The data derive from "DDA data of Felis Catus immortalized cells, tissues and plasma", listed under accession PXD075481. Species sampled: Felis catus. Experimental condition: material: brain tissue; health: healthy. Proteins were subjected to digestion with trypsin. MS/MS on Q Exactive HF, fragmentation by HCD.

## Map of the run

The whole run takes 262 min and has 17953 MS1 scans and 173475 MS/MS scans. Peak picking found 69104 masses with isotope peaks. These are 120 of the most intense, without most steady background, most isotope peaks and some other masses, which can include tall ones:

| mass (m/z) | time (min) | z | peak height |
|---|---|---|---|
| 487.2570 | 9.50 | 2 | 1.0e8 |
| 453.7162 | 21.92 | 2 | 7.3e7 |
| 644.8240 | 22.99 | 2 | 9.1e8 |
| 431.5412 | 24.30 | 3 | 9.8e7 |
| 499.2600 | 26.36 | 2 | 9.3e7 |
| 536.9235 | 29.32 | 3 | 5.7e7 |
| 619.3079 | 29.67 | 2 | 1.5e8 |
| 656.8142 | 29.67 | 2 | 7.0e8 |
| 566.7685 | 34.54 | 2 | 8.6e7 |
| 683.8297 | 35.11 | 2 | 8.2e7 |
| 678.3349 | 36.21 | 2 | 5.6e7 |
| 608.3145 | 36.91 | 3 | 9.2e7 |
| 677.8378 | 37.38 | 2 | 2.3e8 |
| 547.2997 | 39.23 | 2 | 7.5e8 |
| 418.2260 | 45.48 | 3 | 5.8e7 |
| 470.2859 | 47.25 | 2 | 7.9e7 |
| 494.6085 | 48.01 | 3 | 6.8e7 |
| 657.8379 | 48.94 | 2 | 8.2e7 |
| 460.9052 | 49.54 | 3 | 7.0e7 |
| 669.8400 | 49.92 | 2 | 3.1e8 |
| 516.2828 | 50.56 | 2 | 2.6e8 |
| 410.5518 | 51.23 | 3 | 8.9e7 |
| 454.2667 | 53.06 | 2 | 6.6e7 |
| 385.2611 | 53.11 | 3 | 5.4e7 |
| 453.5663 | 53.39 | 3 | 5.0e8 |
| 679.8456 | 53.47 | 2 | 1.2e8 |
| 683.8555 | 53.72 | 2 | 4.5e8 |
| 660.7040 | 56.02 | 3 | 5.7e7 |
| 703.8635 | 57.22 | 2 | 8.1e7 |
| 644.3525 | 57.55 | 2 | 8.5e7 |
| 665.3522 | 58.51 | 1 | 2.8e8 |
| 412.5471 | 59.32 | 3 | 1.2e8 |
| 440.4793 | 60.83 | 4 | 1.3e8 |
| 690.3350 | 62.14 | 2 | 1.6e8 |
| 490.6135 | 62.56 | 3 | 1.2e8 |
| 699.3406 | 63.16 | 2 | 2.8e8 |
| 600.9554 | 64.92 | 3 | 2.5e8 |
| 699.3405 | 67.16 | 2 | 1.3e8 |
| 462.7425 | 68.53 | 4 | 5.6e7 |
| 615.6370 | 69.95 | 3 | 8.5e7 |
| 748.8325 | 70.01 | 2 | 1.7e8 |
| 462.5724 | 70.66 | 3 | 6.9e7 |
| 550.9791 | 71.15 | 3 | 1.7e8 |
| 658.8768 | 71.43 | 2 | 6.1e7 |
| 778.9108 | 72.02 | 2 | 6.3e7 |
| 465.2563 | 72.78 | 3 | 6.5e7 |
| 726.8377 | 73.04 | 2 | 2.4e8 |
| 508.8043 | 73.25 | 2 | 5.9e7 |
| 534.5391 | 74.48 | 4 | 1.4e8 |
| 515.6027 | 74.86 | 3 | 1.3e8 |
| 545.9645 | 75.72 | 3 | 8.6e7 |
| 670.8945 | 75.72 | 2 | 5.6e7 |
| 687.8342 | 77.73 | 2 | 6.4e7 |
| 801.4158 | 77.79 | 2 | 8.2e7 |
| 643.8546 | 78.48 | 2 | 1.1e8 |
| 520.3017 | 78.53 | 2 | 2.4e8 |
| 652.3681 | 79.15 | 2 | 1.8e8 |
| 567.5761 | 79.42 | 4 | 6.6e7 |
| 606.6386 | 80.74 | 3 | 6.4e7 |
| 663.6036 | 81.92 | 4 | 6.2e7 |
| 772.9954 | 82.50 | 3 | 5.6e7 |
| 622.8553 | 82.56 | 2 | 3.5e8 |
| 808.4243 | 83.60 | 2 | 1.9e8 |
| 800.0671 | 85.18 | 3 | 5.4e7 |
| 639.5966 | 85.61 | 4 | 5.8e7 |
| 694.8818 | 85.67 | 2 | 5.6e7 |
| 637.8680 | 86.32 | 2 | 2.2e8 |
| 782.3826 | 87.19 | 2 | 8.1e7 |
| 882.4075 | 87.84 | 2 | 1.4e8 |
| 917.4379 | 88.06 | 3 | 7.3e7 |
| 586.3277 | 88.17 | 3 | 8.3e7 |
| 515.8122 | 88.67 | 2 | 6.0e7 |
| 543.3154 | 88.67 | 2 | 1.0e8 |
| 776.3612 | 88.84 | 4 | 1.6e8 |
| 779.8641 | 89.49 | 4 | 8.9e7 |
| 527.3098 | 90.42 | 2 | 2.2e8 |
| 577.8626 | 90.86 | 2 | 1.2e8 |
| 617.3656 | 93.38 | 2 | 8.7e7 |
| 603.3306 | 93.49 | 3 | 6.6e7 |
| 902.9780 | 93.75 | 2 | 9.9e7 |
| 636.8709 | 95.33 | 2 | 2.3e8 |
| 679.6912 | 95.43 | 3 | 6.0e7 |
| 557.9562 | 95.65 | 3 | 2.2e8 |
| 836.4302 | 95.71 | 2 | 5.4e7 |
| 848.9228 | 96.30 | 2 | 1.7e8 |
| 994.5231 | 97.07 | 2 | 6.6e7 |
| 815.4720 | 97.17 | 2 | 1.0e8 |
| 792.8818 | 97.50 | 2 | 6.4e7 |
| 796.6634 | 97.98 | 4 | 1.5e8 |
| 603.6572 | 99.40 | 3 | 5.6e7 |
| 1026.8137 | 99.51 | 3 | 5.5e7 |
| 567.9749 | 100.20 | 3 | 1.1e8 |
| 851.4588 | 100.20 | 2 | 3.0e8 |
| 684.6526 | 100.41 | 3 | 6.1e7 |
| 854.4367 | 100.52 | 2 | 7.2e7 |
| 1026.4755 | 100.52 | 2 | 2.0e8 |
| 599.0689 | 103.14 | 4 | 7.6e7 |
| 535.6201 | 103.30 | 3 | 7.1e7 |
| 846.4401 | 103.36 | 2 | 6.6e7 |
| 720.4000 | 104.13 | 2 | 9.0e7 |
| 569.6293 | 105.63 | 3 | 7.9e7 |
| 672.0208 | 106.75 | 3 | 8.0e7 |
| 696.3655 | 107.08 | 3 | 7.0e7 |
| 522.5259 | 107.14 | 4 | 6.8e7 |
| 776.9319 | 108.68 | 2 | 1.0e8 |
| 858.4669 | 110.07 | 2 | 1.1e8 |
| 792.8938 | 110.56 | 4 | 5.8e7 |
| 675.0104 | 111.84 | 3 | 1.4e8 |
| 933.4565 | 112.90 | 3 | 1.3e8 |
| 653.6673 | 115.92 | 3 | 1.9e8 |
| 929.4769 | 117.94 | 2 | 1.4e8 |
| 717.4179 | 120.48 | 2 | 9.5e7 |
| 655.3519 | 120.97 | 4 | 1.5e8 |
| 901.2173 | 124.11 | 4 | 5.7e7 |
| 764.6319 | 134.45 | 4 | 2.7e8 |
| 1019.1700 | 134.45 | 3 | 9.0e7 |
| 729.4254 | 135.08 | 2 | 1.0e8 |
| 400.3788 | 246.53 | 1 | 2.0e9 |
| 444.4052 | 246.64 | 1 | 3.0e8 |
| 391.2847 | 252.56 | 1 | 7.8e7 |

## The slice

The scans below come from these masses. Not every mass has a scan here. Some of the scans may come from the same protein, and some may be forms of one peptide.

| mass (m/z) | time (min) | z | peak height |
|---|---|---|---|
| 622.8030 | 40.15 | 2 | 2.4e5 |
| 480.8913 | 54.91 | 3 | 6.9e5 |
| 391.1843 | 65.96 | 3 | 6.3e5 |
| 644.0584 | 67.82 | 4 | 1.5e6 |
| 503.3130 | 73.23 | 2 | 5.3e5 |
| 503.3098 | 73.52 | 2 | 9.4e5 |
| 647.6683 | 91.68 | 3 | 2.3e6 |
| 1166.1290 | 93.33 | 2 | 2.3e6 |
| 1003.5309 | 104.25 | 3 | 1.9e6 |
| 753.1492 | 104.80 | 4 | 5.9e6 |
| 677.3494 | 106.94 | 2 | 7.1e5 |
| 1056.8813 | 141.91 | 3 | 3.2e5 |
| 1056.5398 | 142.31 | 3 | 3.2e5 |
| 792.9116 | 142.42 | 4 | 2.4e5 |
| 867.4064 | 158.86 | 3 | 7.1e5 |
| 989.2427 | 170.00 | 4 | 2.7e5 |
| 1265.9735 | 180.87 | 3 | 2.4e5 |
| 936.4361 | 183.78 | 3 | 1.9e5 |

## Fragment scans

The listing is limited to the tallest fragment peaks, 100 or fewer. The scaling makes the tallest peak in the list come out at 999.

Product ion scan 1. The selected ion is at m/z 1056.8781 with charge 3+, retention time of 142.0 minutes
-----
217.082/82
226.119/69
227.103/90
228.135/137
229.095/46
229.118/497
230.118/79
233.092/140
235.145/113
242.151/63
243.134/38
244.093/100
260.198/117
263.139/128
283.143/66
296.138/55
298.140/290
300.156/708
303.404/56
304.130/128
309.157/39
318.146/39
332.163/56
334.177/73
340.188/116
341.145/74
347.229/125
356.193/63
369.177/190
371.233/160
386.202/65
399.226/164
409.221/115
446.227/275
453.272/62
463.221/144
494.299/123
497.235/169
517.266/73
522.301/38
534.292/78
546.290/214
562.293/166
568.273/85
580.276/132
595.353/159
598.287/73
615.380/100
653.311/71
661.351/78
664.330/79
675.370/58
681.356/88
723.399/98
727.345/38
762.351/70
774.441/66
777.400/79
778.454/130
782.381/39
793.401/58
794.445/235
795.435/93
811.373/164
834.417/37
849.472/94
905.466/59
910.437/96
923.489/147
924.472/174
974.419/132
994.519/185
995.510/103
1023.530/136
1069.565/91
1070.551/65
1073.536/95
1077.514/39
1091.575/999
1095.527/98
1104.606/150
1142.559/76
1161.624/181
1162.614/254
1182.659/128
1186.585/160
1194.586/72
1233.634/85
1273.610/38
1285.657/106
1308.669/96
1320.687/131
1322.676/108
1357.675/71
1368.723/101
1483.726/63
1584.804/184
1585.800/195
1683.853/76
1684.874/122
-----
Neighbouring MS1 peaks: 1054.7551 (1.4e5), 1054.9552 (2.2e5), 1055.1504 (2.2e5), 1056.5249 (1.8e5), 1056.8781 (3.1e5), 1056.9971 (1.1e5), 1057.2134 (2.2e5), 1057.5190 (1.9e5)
Fragment matches: 260.198 [y2], 347.229 [y3], 494.299 [y4], 595.353 [y5], 723.399 [y6], 794.445 [y7], 923.489 [y8], 994.519 [y9], 1091.575 [y10], 546.290 [y10(2+)], 1162.614 [y11], 1233.634 [y12], 1320.687 [y13], 1483.726 [y14], 229.118 [b2], 300.156 [b3], 399.226 [b4], 562.293 [b5], 661.351 [b6], 774.441 [b7], 1069.565 [b10], 1182.659 [b11], 1368.723 [b12], 1584.804 [b14], 1683.853 [b15], 777.400 [y7-17], 905.466 [y8-18], 534.292 [a5], 217.082 [internal TD], 235.145 [internal VY-28], 263.139 [internal VY], 296.138 [internal GTH], 298.140 [internal PAE], 334.177 [internal AVY], 369.177 [internal APAE], 409.221 [internal LGTH], 463.221 [internal EAVY], 497.235 [internal PAEAQ], 598.287 [internal PAEAQT], 1585.800 [b14 13C]
Hits: {"VEAVYVLGTHLWTDVYSAAPAEAQTFSLK isolated at M+2": "99%"}

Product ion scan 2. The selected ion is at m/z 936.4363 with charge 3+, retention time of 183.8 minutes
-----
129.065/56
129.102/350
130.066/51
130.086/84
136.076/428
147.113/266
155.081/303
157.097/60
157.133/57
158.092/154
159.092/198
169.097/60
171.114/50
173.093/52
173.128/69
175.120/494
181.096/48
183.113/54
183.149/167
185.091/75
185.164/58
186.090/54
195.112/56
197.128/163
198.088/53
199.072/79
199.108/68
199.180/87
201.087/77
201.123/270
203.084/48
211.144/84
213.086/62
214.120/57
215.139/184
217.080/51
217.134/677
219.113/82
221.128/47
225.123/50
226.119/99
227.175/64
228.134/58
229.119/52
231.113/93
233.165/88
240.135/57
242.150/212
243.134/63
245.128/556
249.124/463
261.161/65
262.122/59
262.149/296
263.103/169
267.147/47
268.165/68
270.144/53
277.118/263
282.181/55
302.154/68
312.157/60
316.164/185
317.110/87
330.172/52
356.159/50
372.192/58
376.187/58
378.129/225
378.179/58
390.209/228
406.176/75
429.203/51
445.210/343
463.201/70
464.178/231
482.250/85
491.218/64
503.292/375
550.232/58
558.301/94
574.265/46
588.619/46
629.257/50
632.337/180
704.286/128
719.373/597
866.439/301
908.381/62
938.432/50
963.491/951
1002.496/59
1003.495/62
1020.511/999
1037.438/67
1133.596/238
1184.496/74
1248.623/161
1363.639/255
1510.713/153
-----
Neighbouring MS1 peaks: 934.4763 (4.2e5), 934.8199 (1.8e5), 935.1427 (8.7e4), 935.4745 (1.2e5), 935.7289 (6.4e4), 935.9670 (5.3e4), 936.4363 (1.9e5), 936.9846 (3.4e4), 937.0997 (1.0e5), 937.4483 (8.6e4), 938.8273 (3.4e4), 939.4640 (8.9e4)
Fragment matches: 175.120 [y1], 262.149 [y2], 390.209 [y3], 503.292 [y4], 632.337 [y5], 719.373 [y6], 866.439 [y7], 963.491 [y8], 482.250 [y8(2+)], 1020.511 [y9], 1133.596 [y10], 1248.623 [y11], 1363.639 [y12], 1510.713 [y13], 277.118 [b2], 1184.496 [b11], 158.092 [y1-17], 245.128 [y2-17], 1002.496 [y9-18], 1003.495 [y9-17], 558.301 [y10-18(2+)], 406.176 [b3-18], 463.201 [b4-18], 550.232 [b5-18], 1037.438 [b10-18], 249.124 [a2], 155.081 [internal GP], 171.114 [internal LG], 173.093 [internal AE-28], 185.091 [internal DP-28], 201.087 [internal AE], 201.123 [internal DL-28], 213.086 [internal DP], 215.139 [internal EL-28], 219.113 [internal FA], 225.123 [internal EL-18], 229.119 [internal DL], 233.165 [internal LF-28], 242.150 [internal LQ], 243.134 [internal EL], 261.161 [internal LF], 263.103 [internal FD], 268.165 [internal LGP], 316.164 [internal PFA], 317.110 [internal GSGD], 376.187 [internal LFD], 378.129 [internal FDD], 445.210 [internal PFAE], 491.218 [internal LFDD]
Hits: {"EFFGSGDPFAELFDDLGPFSELQSR": "99%"}

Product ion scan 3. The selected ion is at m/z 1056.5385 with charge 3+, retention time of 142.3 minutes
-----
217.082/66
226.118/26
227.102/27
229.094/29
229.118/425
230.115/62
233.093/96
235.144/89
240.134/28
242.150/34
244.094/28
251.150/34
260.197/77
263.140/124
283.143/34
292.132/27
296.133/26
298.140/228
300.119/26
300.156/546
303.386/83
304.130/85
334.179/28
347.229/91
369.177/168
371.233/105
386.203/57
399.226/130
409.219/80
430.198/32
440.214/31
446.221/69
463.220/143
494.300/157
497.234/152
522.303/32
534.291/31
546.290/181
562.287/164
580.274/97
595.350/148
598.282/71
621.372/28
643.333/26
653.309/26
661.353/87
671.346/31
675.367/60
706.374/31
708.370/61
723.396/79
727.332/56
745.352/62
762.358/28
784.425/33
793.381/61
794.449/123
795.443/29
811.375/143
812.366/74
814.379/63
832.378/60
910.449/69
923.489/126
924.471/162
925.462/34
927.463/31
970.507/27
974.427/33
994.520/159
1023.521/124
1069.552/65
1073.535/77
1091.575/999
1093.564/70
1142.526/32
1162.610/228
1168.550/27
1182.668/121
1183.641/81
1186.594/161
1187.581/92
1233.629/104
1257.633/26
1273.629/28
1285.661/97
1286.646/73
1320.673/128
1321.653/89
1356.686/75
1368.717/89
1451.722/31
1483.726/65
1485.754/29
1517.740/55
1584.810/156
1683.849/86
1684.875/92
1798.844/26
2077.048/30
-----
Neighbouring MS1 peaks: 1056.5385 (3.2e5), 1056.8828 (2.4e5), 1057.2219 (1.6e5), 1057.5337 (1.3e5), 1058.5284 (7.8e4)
Fragment matches: 260.197 [y2], 347.229 [y3], 494.300 [y4], 595.350 [y5], 723.396 [y6], 794.449 [y7], 923.489 [y8], 994.520 [y9], 1091.575 [y10], 546.290 [y10(2+)], 1162.610 [y11], 1233.629 [y12], 1320.673 [y13], 1483.726 [y14], 229.118 [b2], 300.156 [b3], 399.226 [b4], 562.287 [b5], 661.353 [b6], 1069.552 [b10], 1182.668 [b11], 1368.717 [b12], 1584.810 [b14], 1683.849 [b15], 1286.646 [b24(2+)], 706.374 [y6-17], 643.333 [b6-18], 534.291 [a5], 217.082 [internal TD], 230.115 [internal QT], 235.144 [internal VY-28], 240.134 [internal AAP], 251.150 [internal HL], 263.140 [internal VY], 296.133 [internal GTH], 298.140 [internal PAE], 334.179 [internal AVY], 369.177 [internal APAE], 409.219 [internal LGTH], 463.220 [internal EAVY], 497.234 [internal PAEAQ], 598.282 [internal PAEAQT]
Hits: {"VEAVYVLGTHLWTDVYSAAPAEAQTFSLK isolated at M+1": "99%"}

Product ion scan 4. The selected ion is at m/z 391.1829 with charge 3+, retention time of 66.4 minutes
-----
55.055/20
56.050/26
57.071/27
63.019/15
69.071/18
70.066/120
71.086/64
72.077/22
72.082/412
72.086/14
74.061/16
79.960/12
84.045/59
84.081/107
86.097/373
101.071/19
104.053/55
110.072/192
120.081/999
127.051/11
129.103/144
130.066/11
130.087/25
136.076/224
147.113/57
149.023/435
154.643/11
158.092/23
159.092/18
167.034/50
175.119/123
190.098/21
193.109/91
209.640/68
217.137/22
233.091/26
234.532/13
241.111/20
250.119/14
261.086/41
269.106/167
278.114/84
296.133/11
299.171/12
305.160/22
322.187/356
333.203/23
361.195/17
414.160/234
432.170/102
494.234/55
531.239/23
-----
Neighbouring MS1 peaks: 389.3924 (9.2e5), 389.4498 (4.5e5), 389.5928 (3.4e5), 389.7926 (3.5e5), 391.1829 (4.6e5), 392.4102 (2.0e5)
Fragment matches: 175.119 [y1], 322.187 [y2], 494.234 [y4], 269.106 [b2], 432.170 [b3], 531.239 [b4], 158.092 [y1-17], 305.160 [y2-17], 414.160 [b3-18], 241.111 [a2], 72.082 [imm. V], 104.053 [imm. M], 110.072 [imm. H], 120.081 [imm. F], 136.076 [imm. Y]
Hits: {"HMYVFGDFR": "98%"}

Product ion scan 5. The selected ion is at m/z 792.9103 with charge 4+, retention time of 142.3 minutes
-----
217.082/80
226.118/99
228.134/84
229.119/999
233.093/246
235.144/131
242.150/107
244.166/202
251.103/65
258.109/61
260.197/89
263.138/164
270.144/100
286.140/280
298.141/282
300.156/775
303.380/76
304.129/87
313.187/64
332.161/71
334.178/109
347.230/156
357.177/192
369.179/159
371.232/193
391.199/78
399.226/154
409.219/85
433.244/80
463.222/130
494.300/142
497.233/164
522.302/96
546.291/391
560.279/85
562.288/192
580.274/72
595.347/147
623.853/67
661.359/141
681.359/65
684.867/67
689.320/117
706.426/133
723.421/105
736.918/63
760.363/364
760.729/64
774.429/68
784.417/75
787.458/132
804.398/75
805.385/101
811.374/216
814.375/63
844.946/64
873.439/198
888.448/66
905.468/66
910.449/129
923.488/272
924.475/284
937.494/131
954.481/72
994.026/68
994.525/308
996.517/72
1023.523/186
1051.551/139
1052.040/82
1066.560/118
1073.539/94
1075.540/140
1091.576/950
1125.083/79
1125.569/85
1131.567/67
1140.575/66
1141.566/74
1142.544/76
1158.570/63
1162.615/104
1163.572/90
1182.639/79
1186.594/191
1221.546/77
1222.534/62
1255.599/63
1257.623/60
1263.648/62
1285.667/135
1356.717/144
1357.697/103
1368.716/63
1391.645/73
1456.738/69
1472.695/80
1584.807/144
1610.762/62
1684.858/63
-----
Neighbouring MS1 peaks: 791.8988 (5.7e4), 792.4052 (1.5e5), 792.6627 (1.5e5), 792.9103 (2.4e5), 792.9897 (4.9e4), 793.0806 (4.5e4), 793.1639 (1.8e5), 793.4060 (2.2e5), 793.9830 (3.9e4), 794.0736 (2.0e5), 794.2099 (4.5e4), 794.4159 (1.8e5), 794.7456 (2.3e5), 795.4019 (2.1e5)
Fragment matches: 260.197 [y2], 347.230 [y3], 494.300 [y4], 595.347 [y5], 923.488 [y8], 994.525 [y9], 1091.576 [y10], 546.291 [y10(2+)], 1162.615 [y11], 229.119 [b2], 300.156 [b3], 399.226 [b4], 562.288 [b5], 661.359 [b6], 774.429 [b7], 1182.639 [b11], 1368.716 [b12], 684.867 [b12(2+)], 1584.807 [b14], 905.468 [y8-18], 1051.551 [b10-18], 371.232 [a4], 298.141 [internal PAE], 334.178 [internal AVY], 369.179 [internal APAE], 409.219 [internal LGTH], 433.244 [internal AVYV], 463.222 [internal EAVY], 497.233 [internal PAEAQ]
Hits: {"VEAVYVLGTHLWTDVYSAAPAEAQTFSLK isolated at M+2": "99%"}

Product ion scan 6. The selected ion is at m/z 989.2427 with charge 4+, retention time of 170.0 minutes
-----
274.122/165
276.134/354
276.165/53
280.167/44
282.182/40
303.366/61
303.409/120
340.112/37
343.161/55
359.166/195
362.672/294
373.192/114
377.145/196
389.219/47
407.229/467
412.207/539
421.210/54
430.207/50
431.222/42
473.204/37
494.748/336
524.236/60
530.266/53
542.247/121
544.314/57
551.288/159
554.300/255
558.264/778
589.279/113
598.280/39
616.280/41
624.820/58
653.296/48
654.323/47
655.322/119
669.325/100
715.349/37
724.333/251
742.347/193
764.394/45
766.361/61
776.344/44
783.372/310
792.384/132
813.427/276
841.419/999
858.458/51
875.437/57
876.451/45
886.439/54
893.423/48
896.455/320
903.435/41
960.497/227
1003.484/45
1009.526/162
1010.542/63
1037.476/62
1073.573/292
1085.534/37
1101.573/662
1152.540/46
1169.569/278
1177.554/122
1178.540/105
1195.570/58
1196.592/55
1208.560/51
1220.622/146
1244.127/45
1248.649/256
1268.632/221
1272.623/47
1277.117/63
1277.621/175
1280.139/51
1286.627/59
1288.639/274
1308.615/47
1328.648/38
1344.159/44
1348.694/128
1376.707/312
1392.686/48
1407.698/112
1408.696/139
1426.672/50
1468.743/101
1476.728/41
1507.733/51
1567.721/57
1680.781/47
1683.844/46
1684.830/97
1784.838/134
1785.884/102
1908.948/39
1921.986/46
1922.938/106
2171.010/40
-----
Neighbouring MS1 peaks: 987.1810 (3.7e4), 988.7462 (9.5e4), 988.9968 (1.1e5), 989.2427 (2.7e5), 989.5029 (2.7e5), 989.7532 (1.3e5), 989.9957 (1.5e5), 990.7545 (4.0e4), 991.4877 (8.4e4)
Fragment matches: 407.229 [y3], 554.300 [y4], 669.325 [y5], 783.372 [y6], 896.455 [y7], 1009.526 [y8], 1169.569 [y9], 1268.632 [y10], 1468.743 [y12], 1683.844 [y15], 1196.592 [y21(2+)], 1288.639 [y23(2+)], 359.166 [b3], 430.207 [b4], 558.264 [b5], 655.322 [b6], 742.347 [b7], 841.419 [b8], 421.210 [b8(2+)], 494.748 [b9(2+)], 1101.573 [b10], 551.288 [b10(2+)], 1248.649 [b11], 624.820 [b11(2+)], 1376.707 [b12], 389.219 [y3-18], 1152.540 [y9-17], 1280.139 [y23-17(2+)], 1344.159 [y24-17(2+)], 724.333 [b7-18], 362.672 [b7-18(2+)], 412.207 [b8-18(2+)], 886.439 [b16-17(2+)], 1277.117 [b24-18(2+)], 1277.621 [b24-17(2+)], 530.266 [a5], 813.427 [a8], 1073.573 [a10], 274.122 [internal C(+57.02)I], 276.134 [internal FQ], 343.161 [internal LND], 373.192 [internal IVC(+57.02)], 377.145 [internal NDF], 542.247 [internal PSLDE], 544.314 [internal PSVFL]
Hits: {"RSDAQPSVFLFQPSLDELHTGSASIVC(+57.02)ILNDFYPK isolated at M+2": "75%", "RSDAQPSVFLFQ(+0.98)PSLDELHTGSASIVC(+57.02)ILNDFYPK isolated at M+1": "25%"}
The extra dalton could be deamidation or an isotope peak.

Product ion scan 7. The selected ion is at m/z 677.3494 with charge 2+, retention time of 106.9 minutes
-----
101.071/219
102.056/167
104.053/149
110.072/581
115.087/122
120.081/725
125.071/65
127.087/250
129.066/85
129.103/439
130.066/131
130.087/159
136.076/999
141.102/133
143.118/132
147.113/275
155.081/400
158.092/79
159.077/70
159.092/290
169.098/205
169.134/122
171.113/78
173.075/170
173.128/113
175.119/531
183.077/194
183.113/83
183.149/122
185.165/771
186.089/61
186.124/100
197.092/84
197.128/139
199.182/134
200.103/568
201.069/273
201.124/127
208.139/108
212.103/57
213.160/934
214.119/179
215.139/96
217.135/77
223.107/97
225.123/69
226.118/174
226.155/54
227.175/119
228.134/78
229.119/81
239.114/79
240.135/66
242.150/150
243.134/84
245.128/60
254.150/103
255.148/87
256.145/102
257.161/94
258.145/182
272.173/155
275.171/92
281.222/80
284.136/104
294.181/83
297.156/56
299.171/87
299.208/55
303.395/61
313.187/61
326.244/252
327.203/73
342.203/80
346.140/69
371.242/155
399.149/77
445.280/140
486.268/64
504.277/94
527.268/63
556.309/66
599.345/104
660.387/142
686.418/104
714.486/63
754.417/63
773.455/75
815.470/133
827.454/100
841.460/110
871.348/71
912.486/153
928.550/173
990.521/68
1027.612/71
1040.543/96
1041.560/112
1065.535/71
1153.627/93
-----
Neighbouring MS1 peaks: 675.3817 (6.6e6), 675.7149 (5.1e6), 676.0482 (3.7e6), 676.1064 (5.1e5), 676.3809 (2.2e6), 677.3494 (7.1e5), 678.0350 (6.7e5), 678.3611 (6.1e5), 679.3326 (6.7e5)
Fragment matches: 175.119 [y1], 272.173 [y2], 371.242 [y3], 486.268 [y4], 599.345 [y5], 827.454 [y7], 990.521 [y8], 158.092 [y1-17], 255.148 [y2-17], 183.077 [b2-18], 346.140 [b3-18], 136.076 [imm. Y]
Hits: {"(+42.01)-ASYYDILDVPR": "99%"}

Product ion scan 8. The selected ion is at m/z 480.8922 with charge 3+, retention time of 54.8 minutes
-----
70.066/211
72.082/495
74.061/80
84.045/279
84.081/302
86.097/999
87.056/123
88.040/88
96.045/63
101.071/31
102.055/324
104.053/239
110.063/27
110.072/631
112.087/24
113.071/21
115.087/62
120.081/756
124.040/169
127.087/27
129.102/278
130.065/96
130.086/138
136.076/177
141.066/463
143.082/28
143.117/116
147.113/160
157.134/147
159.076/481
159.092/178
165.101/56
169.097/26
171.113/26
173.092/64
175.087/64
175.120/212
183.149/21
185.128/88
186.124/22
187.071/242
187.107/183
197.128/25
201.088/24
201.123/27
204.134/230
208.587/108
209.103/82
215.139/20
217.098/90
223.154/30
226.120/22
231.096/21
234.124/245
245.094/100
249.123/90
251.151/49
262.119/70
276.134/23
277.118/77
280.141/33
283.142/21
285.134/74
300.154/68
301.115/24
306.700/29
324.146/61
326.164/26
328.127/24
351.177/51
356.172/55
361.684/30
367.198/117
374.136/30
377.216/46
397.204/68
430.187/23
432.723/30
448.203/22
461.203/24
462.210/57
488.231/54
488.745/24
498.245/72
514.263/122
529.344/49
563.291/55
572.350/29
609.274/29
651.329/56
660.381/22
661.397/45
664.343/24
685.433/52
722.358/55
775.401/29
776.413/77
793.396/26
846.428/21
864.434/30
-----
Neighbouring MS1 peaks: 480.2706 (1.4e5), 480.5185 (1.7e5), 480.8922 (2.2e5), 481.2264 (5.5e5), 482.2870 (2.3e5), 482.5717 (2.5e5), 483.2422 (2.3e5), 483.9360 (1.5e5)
Fragment matches: 147.113 [y1], 74.061 [y1(2+)], 204.134 [y2], 367.198 [y3], 514.263 [y4], 651.329 [y5], 326.164 [y5(2+)], 722.358 [y6], 361.684 [y6(2+)], 793.396 [y7], 397.204 [y7(2+)], 864.434 [y8], 432.723 [y8(2+)], 187.071 [b2], 301.115 [b3], 129.102 [y1-18], 130.086 [y1-17], 186.124 [y2-18], 187.107 [y2-17], 249.123 [y4-17(2+)], 488.231 [y9-18(2+)], 159.076 [a2], 280.141 [internal AAH], 351.177 [internal AAAH], 356.172 [internal AHF], 84.045 [imm. E-18], 84.081 [imm. K-17], 87.056 [imm. N], 102.055 [imm. E], 110.072 [imm. H], 120.081 [imm. F], 136.076 [imm. Y]
Hits: {"GENFEAAAHFYGK": "99%"}

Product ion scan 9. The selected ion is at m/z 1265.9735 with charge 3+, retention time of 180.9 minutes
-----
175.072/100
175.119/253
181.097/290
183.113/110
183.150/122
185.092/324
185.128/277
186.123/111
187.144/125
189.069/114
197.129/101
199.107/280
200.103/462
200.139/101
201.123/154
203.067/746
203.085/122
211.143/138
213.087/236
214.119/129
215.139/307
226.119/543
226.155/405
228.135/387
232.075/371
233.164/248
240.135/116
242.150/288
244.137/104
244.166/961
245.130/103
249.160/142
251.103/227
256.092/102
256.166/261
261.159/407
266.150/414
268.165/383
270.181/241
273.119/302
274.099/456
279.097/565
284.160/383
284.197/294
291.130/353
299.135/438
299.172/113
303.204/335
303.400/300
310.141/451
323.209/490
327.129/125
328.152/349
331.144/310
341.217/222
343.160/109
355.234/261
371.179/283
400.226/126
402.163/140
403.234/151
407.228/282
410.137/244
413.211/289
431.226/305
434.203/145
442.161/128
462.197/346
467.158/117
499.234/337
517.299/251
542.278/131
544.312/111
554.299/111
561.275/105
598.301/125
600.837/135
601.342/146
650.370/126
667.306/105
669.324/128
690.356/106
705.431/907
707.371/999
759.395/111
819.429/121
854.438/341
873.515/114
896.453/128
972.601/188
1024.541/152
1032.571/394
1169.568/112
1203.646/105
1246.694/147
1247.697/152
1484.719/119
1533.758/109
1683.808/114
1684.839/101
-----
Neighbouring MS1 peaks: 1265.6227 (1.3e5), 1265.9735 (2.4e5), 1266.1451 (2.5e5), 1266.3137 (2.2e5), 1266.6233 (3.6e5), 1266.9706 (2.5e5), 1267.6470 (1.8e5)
Fragment matches: 244.166 [y2], 407.228 [y3], 554.299 [y4], 669.324 [y5], 896.453 [y7], 1169.568 [y9], 203.067 [b2], 402.163 [b4], 226.155 [y2-18], 256.092 [b3-18], 667.306 [b7-18], 175.072 [a2]
Hits: {"SDAQPSVFLFQPSLDELHTGSASIVC(+57.02)ILNDFYPK": "90%"}

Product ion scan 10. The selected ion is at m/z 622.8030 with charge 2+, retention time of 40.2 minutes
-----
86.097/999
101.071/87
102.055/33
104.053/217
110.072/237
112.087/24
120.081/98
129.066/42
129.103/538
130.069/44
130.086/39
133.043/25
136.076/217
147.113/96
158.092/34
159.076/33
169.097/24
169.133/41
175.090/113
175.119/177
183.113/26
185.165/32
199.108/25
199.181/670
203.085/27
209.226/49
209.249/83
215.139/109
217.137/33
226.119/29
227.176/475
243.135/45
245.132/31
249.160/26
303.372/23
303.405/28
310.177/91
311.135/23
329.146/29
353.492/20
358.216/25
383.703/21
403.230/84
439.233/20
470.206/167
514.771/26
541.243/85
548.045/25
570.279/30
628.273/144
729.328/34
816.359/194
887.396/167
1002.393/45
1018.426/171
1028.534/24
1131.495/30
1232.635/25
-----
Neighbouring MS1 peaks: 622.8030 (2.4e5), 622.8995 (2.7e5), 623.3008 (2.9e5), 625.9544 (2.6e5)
Fragment matches: 147.113 [y1], 310.177 [y2], 470.206 [y3], 541.243 [y4], 628.273 [y5], 729.328 [y6], 816.359 [y7], 887.396 [y8], 1018.426 [y9], 227.176 [b2], 358.216 [b3], 129.103 [y1-18], 130.086 [y1-17], 199.181 [a2], 159.076 [internal AS], 175.090 [internal MA-28], 203.085 [internal MA], 217.137 [internal LM-28], 245.132 [internal LM], 86.097 [imm. L/I], 104.053 [imm. M], 133.043 [imm. C(cam)], 136.076 [imm. Y]
Hits: {"LLMASTSAC(+57.02)YK": "99%"}

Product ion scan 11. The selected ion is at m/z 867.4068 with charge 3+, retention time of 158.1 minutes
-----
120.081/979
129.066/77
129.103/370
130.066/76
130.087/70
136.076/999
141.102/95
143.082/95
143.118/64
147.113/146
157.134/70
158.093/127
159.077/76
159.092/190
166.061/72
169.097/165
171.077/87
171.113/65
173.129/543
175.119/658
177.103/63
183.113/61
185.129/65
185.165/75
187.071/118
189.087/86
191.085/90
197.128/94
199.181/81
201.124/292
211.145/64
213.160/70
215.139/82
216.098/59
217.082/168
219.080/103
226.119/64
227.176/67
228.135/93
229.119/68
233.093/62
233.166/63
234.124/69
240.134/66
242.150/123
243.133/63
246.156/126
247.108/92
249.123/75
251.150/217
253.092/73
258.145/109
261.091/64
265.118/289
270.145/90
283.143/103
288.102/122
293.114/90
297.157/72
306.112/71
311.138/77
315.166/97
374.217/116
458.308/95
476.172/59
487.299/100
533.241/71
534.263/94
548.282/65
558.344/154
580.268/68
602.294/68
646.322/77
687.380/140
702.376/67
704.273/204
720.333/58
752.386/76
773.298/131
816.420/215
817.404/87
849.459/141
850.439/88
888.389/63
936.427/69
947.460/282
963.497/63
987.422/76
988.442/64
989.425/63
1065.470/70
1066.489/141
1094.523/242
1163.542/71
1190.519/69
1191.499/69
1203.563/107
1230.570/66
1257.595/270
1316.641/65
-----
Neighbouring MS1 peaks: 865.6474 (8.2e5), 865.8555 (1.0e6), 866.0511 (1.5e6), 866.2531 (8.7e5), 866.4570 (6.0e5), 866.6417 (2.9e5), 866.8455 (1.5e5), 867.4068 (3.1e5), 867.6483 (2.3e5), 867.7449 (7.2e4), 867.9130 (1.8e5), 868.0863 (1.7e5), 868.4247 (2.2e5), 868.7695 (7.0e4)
Fragment matches: 175.119 [y1], 246.156 [y2], 374.217 [y3], 487.299 [y4], 558.344 [y5], 687.380 [y6], 816.420 [y7], 947.460 [y8], 1094.523 [y9], 1257.595 [y10], 201.124 [b2], 580.268 [b10(2+)], 1230.570 [b11], 158.093 [y1-17], 183.113 [b2-18], 270.145 [b3-18], 173.129 [a2], 143.082 [internal AA], 157.134 [internal AI-28], 159.077 [internal DA-28], 185.129 [internal AI], 187.071 [internal DA], 242.150 [internal LQ], 261.091 [internal ME], 283.143 [internal YF-28], 311.138 [internal YF], 120.081 [imm. F], 136.076 [imm. Y], 159.092 [imm. W]
Hits: {"SISDKQQWDAAIYFMEEALQAR": "90%"}

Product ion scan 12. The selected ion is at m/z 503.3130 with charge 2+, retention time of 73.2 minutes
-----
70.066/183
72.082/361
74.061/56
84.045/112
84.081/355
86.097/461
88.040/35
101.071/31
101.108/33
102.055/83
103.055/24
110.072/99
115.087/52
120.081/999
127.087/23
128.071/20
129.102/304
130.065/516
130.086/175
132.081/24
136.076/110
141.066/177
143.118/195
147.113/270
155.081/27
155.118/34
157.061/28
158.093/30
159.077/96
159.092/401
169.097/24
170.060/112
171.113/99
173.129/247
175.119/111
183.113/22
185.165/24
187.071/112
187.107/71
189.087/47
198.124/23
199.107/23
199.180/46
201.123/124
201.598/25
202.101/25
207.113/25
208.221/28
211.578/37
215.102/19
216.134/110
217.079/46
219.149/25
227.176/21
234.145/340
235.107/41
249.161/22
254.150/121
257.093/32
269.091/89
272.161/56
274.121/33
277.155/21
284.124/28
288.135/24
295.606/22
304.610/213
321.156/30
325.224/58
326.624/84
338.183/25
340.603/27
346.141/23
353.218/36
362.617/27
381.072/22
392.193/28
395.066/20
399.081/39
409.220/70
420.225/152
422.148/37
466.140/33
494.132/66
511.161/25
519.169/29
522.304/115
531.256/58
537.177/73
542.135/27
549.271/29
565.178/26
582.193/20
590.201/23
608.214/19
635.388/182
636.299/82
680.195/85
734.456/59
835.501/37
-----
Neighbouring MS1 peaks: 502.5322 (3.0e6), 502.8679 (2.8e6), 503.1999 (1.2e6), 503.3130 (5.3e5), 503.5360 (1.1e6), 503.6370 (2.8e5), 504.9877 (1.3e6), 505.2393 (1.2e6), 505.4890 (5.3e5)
Fragment matches: 175.119 [y1], 338.183 [y2], 409.220 [y3], 522.304 [y4], 635.388 [y5], 734.456 [y6], 835.501 [y7], 171.113 [b2], 272.161 [b3], 158.093 [y1-17], 321.156 [y2-17], 392.193 [y3-17], 254.150 [b3-18], 353.218 [b4-18], 143.118 [a2], 72.082 [imm. V], 74.061 [imm. T], 86.097 [imm. L/I], 136.076 [imm. Y]
Hits: {"GLTVLIAYR": "99%"}

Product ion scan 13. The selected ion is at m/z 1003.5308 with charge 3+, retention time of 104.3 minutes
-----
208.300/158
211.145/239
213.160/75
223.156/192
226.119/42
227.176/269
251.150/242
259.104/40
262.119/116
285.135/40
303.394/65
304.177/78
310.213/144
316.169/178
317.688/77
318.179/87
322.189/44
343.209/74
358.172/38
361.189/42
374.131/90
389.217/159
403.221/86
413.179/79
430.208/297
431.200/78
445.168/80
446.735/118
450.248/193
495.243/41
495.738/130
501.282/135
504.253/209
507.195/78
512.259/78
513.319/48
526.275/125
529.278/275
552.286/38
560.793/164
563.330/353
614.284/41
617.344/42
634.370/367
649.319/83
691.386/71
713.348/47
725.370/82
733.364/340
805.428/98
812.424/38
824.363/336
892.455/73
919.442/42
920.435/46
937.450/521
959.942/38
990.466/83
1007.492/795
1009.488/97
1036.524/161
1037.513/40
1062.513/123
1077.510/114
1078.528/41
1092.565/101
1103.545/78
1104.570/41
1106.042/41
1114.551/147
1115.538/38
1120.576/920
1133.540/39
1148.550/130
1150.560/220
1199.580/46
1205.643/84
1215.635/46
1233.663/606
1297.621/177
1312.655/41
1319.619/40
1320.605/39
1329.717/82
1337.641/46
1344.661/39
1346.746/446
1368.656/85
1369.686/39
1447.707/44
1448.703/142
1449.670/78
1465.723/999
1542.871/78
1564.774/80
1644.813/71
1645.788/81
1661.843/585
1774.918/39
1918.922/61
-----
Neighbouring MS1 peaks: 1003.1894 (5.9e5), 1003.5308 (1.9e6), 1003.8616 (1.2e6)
Fragment matches: 614.284 [y5], 713.348 [y6], 812.424 [y7], 1062.513 [y9], 1199.580 [y10], 1312.655 [y11], 1918.922 [y16], 959.942 [y16(2+)], 1009.488 [y17(2+)], 1114.551 [y19(2+)], 1447.707 [y26(2+)], 227.176 [b2], 1106.042 [y19-17(2+)]
Hits: {"ILVGNSPVPIVFENTDLHSYVVMNHGR isolated at M+1": "70%", "ILVGN(+0.98)SPVPIVFENTDLHSYVVMNHGR": "15%"}
The extra dalton could be deamidation or an isotope peak.

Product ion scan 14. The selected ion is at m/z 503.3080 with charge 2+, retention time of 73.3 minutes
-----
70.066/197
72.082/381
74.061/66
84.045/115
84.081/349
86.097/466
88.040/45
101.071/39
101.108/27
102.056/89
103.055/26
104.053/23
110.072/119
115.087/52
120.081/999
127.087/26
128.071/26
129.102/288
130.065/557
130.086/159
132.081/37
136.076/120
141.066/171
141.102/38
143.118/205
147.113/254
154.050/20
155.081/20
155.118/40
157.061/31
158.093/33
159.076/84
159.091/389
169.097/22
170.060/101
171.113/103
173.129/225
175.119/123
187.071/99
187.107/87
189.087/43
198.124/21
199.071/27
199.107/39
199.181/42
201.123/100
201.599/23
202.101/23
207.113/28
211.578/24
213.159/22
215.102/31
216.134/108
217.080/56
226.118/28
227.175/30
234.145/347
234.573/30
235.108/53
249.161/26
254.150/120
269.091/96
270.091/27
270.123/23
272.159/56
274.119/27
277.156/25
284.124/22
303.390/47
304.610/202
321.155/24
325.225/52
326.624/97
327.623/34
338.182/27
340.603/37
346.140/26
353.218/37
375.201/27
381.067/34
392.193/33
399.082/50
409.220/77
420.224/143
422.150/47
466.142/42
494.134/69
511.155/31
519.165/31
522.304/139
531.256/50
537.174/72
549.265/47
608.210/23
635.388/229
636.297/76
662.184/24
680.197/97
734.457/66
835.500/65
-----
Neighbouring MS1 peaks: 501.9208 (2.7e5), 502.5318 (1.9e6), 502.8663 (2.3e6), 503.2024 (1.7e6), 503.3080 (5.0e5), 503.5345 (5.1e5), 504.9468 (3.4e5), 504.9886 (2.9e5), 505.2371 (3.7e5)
The same precursor as scan 12 and at about the same time. Recurring here: scan 12's b3, y1, y2, y3, y4, y5, y6 and y7.
Fragment matches: 175.119 [y1], 338.182 [y2], 409.220 [y3], 522.304 [y4], 635.388 [y5], 734.457 [y6], 835.500 [y7], 171.113 [b2], 272.159 [b3], 158.093 [y1-17], 321.155 [y2-17], 392.193 [y3-17], 254.150 [b3-18], 353.218 [b4-18], 143.118 [a2], 72.082 [imm. V], 74.061 [imm. T], 86.097 [imm. L/I], 136.076 [imm. Y]
Hits: {"GLTVLIAYR": "99%"}

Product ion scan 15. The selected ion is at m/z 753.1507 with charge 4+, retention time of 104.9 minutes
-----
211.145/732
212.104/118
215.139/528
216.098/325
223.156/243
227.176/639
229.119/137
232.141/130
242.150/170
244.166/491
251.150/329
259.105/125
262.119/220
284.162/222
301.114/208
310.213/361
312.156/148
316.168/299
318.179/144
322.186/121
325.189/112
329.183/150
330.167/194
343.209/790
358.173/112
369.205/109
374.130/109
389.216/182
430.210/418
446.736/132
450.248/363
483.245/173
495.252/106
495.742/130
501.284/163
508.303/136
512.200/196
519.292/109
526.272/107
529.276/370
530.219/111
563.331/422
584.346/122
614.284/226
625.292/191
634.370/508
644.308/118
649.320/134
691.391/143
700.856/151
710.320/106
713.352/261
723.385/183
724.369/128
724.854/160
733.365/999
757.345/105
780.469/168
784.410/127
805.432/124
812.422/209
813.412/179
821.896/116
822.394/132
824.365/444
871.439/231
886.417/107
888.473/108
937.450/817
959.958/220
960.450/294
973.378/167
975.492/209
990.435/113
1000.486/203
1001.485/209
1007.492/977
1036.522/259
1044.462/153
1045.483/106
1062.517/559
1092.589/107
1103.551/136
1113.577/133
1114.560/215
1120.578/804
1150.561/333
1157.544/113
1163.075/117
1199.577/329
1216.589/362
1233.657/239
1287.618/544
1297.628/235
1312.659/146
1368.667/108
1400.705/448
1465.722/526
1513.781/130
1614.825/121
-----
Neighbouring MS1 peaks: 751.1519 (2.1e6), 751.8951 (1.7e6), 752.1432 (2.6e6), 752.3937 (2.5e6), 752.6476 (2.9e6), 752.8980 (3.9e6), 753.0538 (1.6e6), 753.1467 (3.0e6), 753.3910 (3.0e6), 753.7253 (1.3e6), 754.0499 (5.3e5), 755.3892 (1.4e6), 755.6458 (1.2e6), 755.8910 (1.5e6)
Fragment matches: 232.141 [y2], 369.205 [y3], 483.245 [y4], 614.284 [y5], 713.352 [y6], 812.422 [y7], 975.492 [y8], 1062.517 [y9], 1199.577 [y10], 1312.659 [y11], 821.896 [y14(2+)], 886.417 [y15(2+)], 959.958 [y16(2+)], 1114.560 [y19(2+)], 227.176 [b2], 584.346 [b6], 780.469 [b8], 1045.483 [y9-17], 1000.486 [y17-18(2+)], 822.394 [y14(2+) 13C]
Hits: {"ILVGNSPVPIVFENTDLHSYVVMNHGR isolated at M+2": "99%"}

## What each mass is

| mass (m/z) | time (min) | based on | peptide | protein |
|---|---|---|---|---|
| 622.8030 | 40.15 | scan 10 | LLMASTSAC(+57.02)YK | PADI2 |
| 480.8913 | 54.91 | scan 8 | GENFEAAAHFYGK | SGTA |
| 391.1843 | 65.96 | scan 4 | HMYVFGDFR | ERP44 |
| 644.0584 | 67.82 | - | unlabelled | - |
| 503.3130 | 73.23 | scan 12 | GLTVLIAYR | FDPS |
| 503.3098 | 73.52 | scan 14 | GLTVLIAYR | FDPS |
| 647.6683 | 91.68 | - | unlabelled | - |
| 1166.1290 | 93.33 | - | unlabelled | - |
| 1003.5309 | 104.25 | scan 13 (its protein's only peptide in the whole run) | ILVGNSPVPIVFENTDLHSYVVMNHGR isolated at M+1 (uncertain) | NID1 (rests on one peptide) |
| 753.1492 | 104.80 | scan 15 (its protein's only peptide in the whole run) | ILVGNSPVPIVFENTDLHSYVVMNHGR isolated at M+2 | NID1 (rests on one peptide) |
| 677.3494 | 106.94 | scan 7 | (+42.01)-ASYYDILDVPR | DNAJB2 |
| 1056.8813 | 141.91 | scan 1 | VEAVYVLGTHLWTDVYSAAPAEAQTFSLK isolated at M+2 | PADI2 |
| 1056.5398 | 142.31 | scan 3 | VEAVYVLGTHLWTDVYSAAPAEAQTFSLK isolated at M+1 | PADI2 |
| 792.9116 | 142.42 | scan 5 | VEAVYVLGTHLWTDVYSAAPAEAQTFSLK isolated at M+2 | PADI2 |
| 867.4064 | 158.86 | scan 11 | SISDKQQWDAAIYFMEEALQAR | OPA1 |
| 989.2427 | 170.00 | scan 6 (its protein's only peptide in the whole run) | RSDAQPSVFLFQPSLDELHTGSASIVC(+57.02)ILNDFYPK isolated at M+2 (uncertain) | Ig kappa chain (A0A291NH05) (rests on one peptide) |
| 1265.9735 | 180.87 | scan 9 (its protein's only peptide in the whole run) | SDAQPSVFLFQPSLDELHTGSASIVC(+57.02)ILNDFYPK | Ig kappa chain (A0A291NH05) (rests on one peptide) |
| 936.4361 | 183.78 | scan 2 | EFFGSGDPFAELFDDLGPFSELQSR | DNAJB2 |

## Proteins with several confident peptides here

- Scans 1, 3, 5 and 10: 2 peptides of Protein-arginine deiminase (PADI2, A0ABI8AK59). These scans cover residues 15-43 and 489-499 of its 665 residues.
- Scans 2 and 7: 2 peptides of J domain-containing protein (DNAJB2, A0ABI8A3M4). These scans cover residues 2-12 and 105-129 of its 325 residues.
- Scans 6 and 9: 2 peptides of Ig kappa chain (A0A291NH05). These scans cover residues 133-167 of its 242 residues.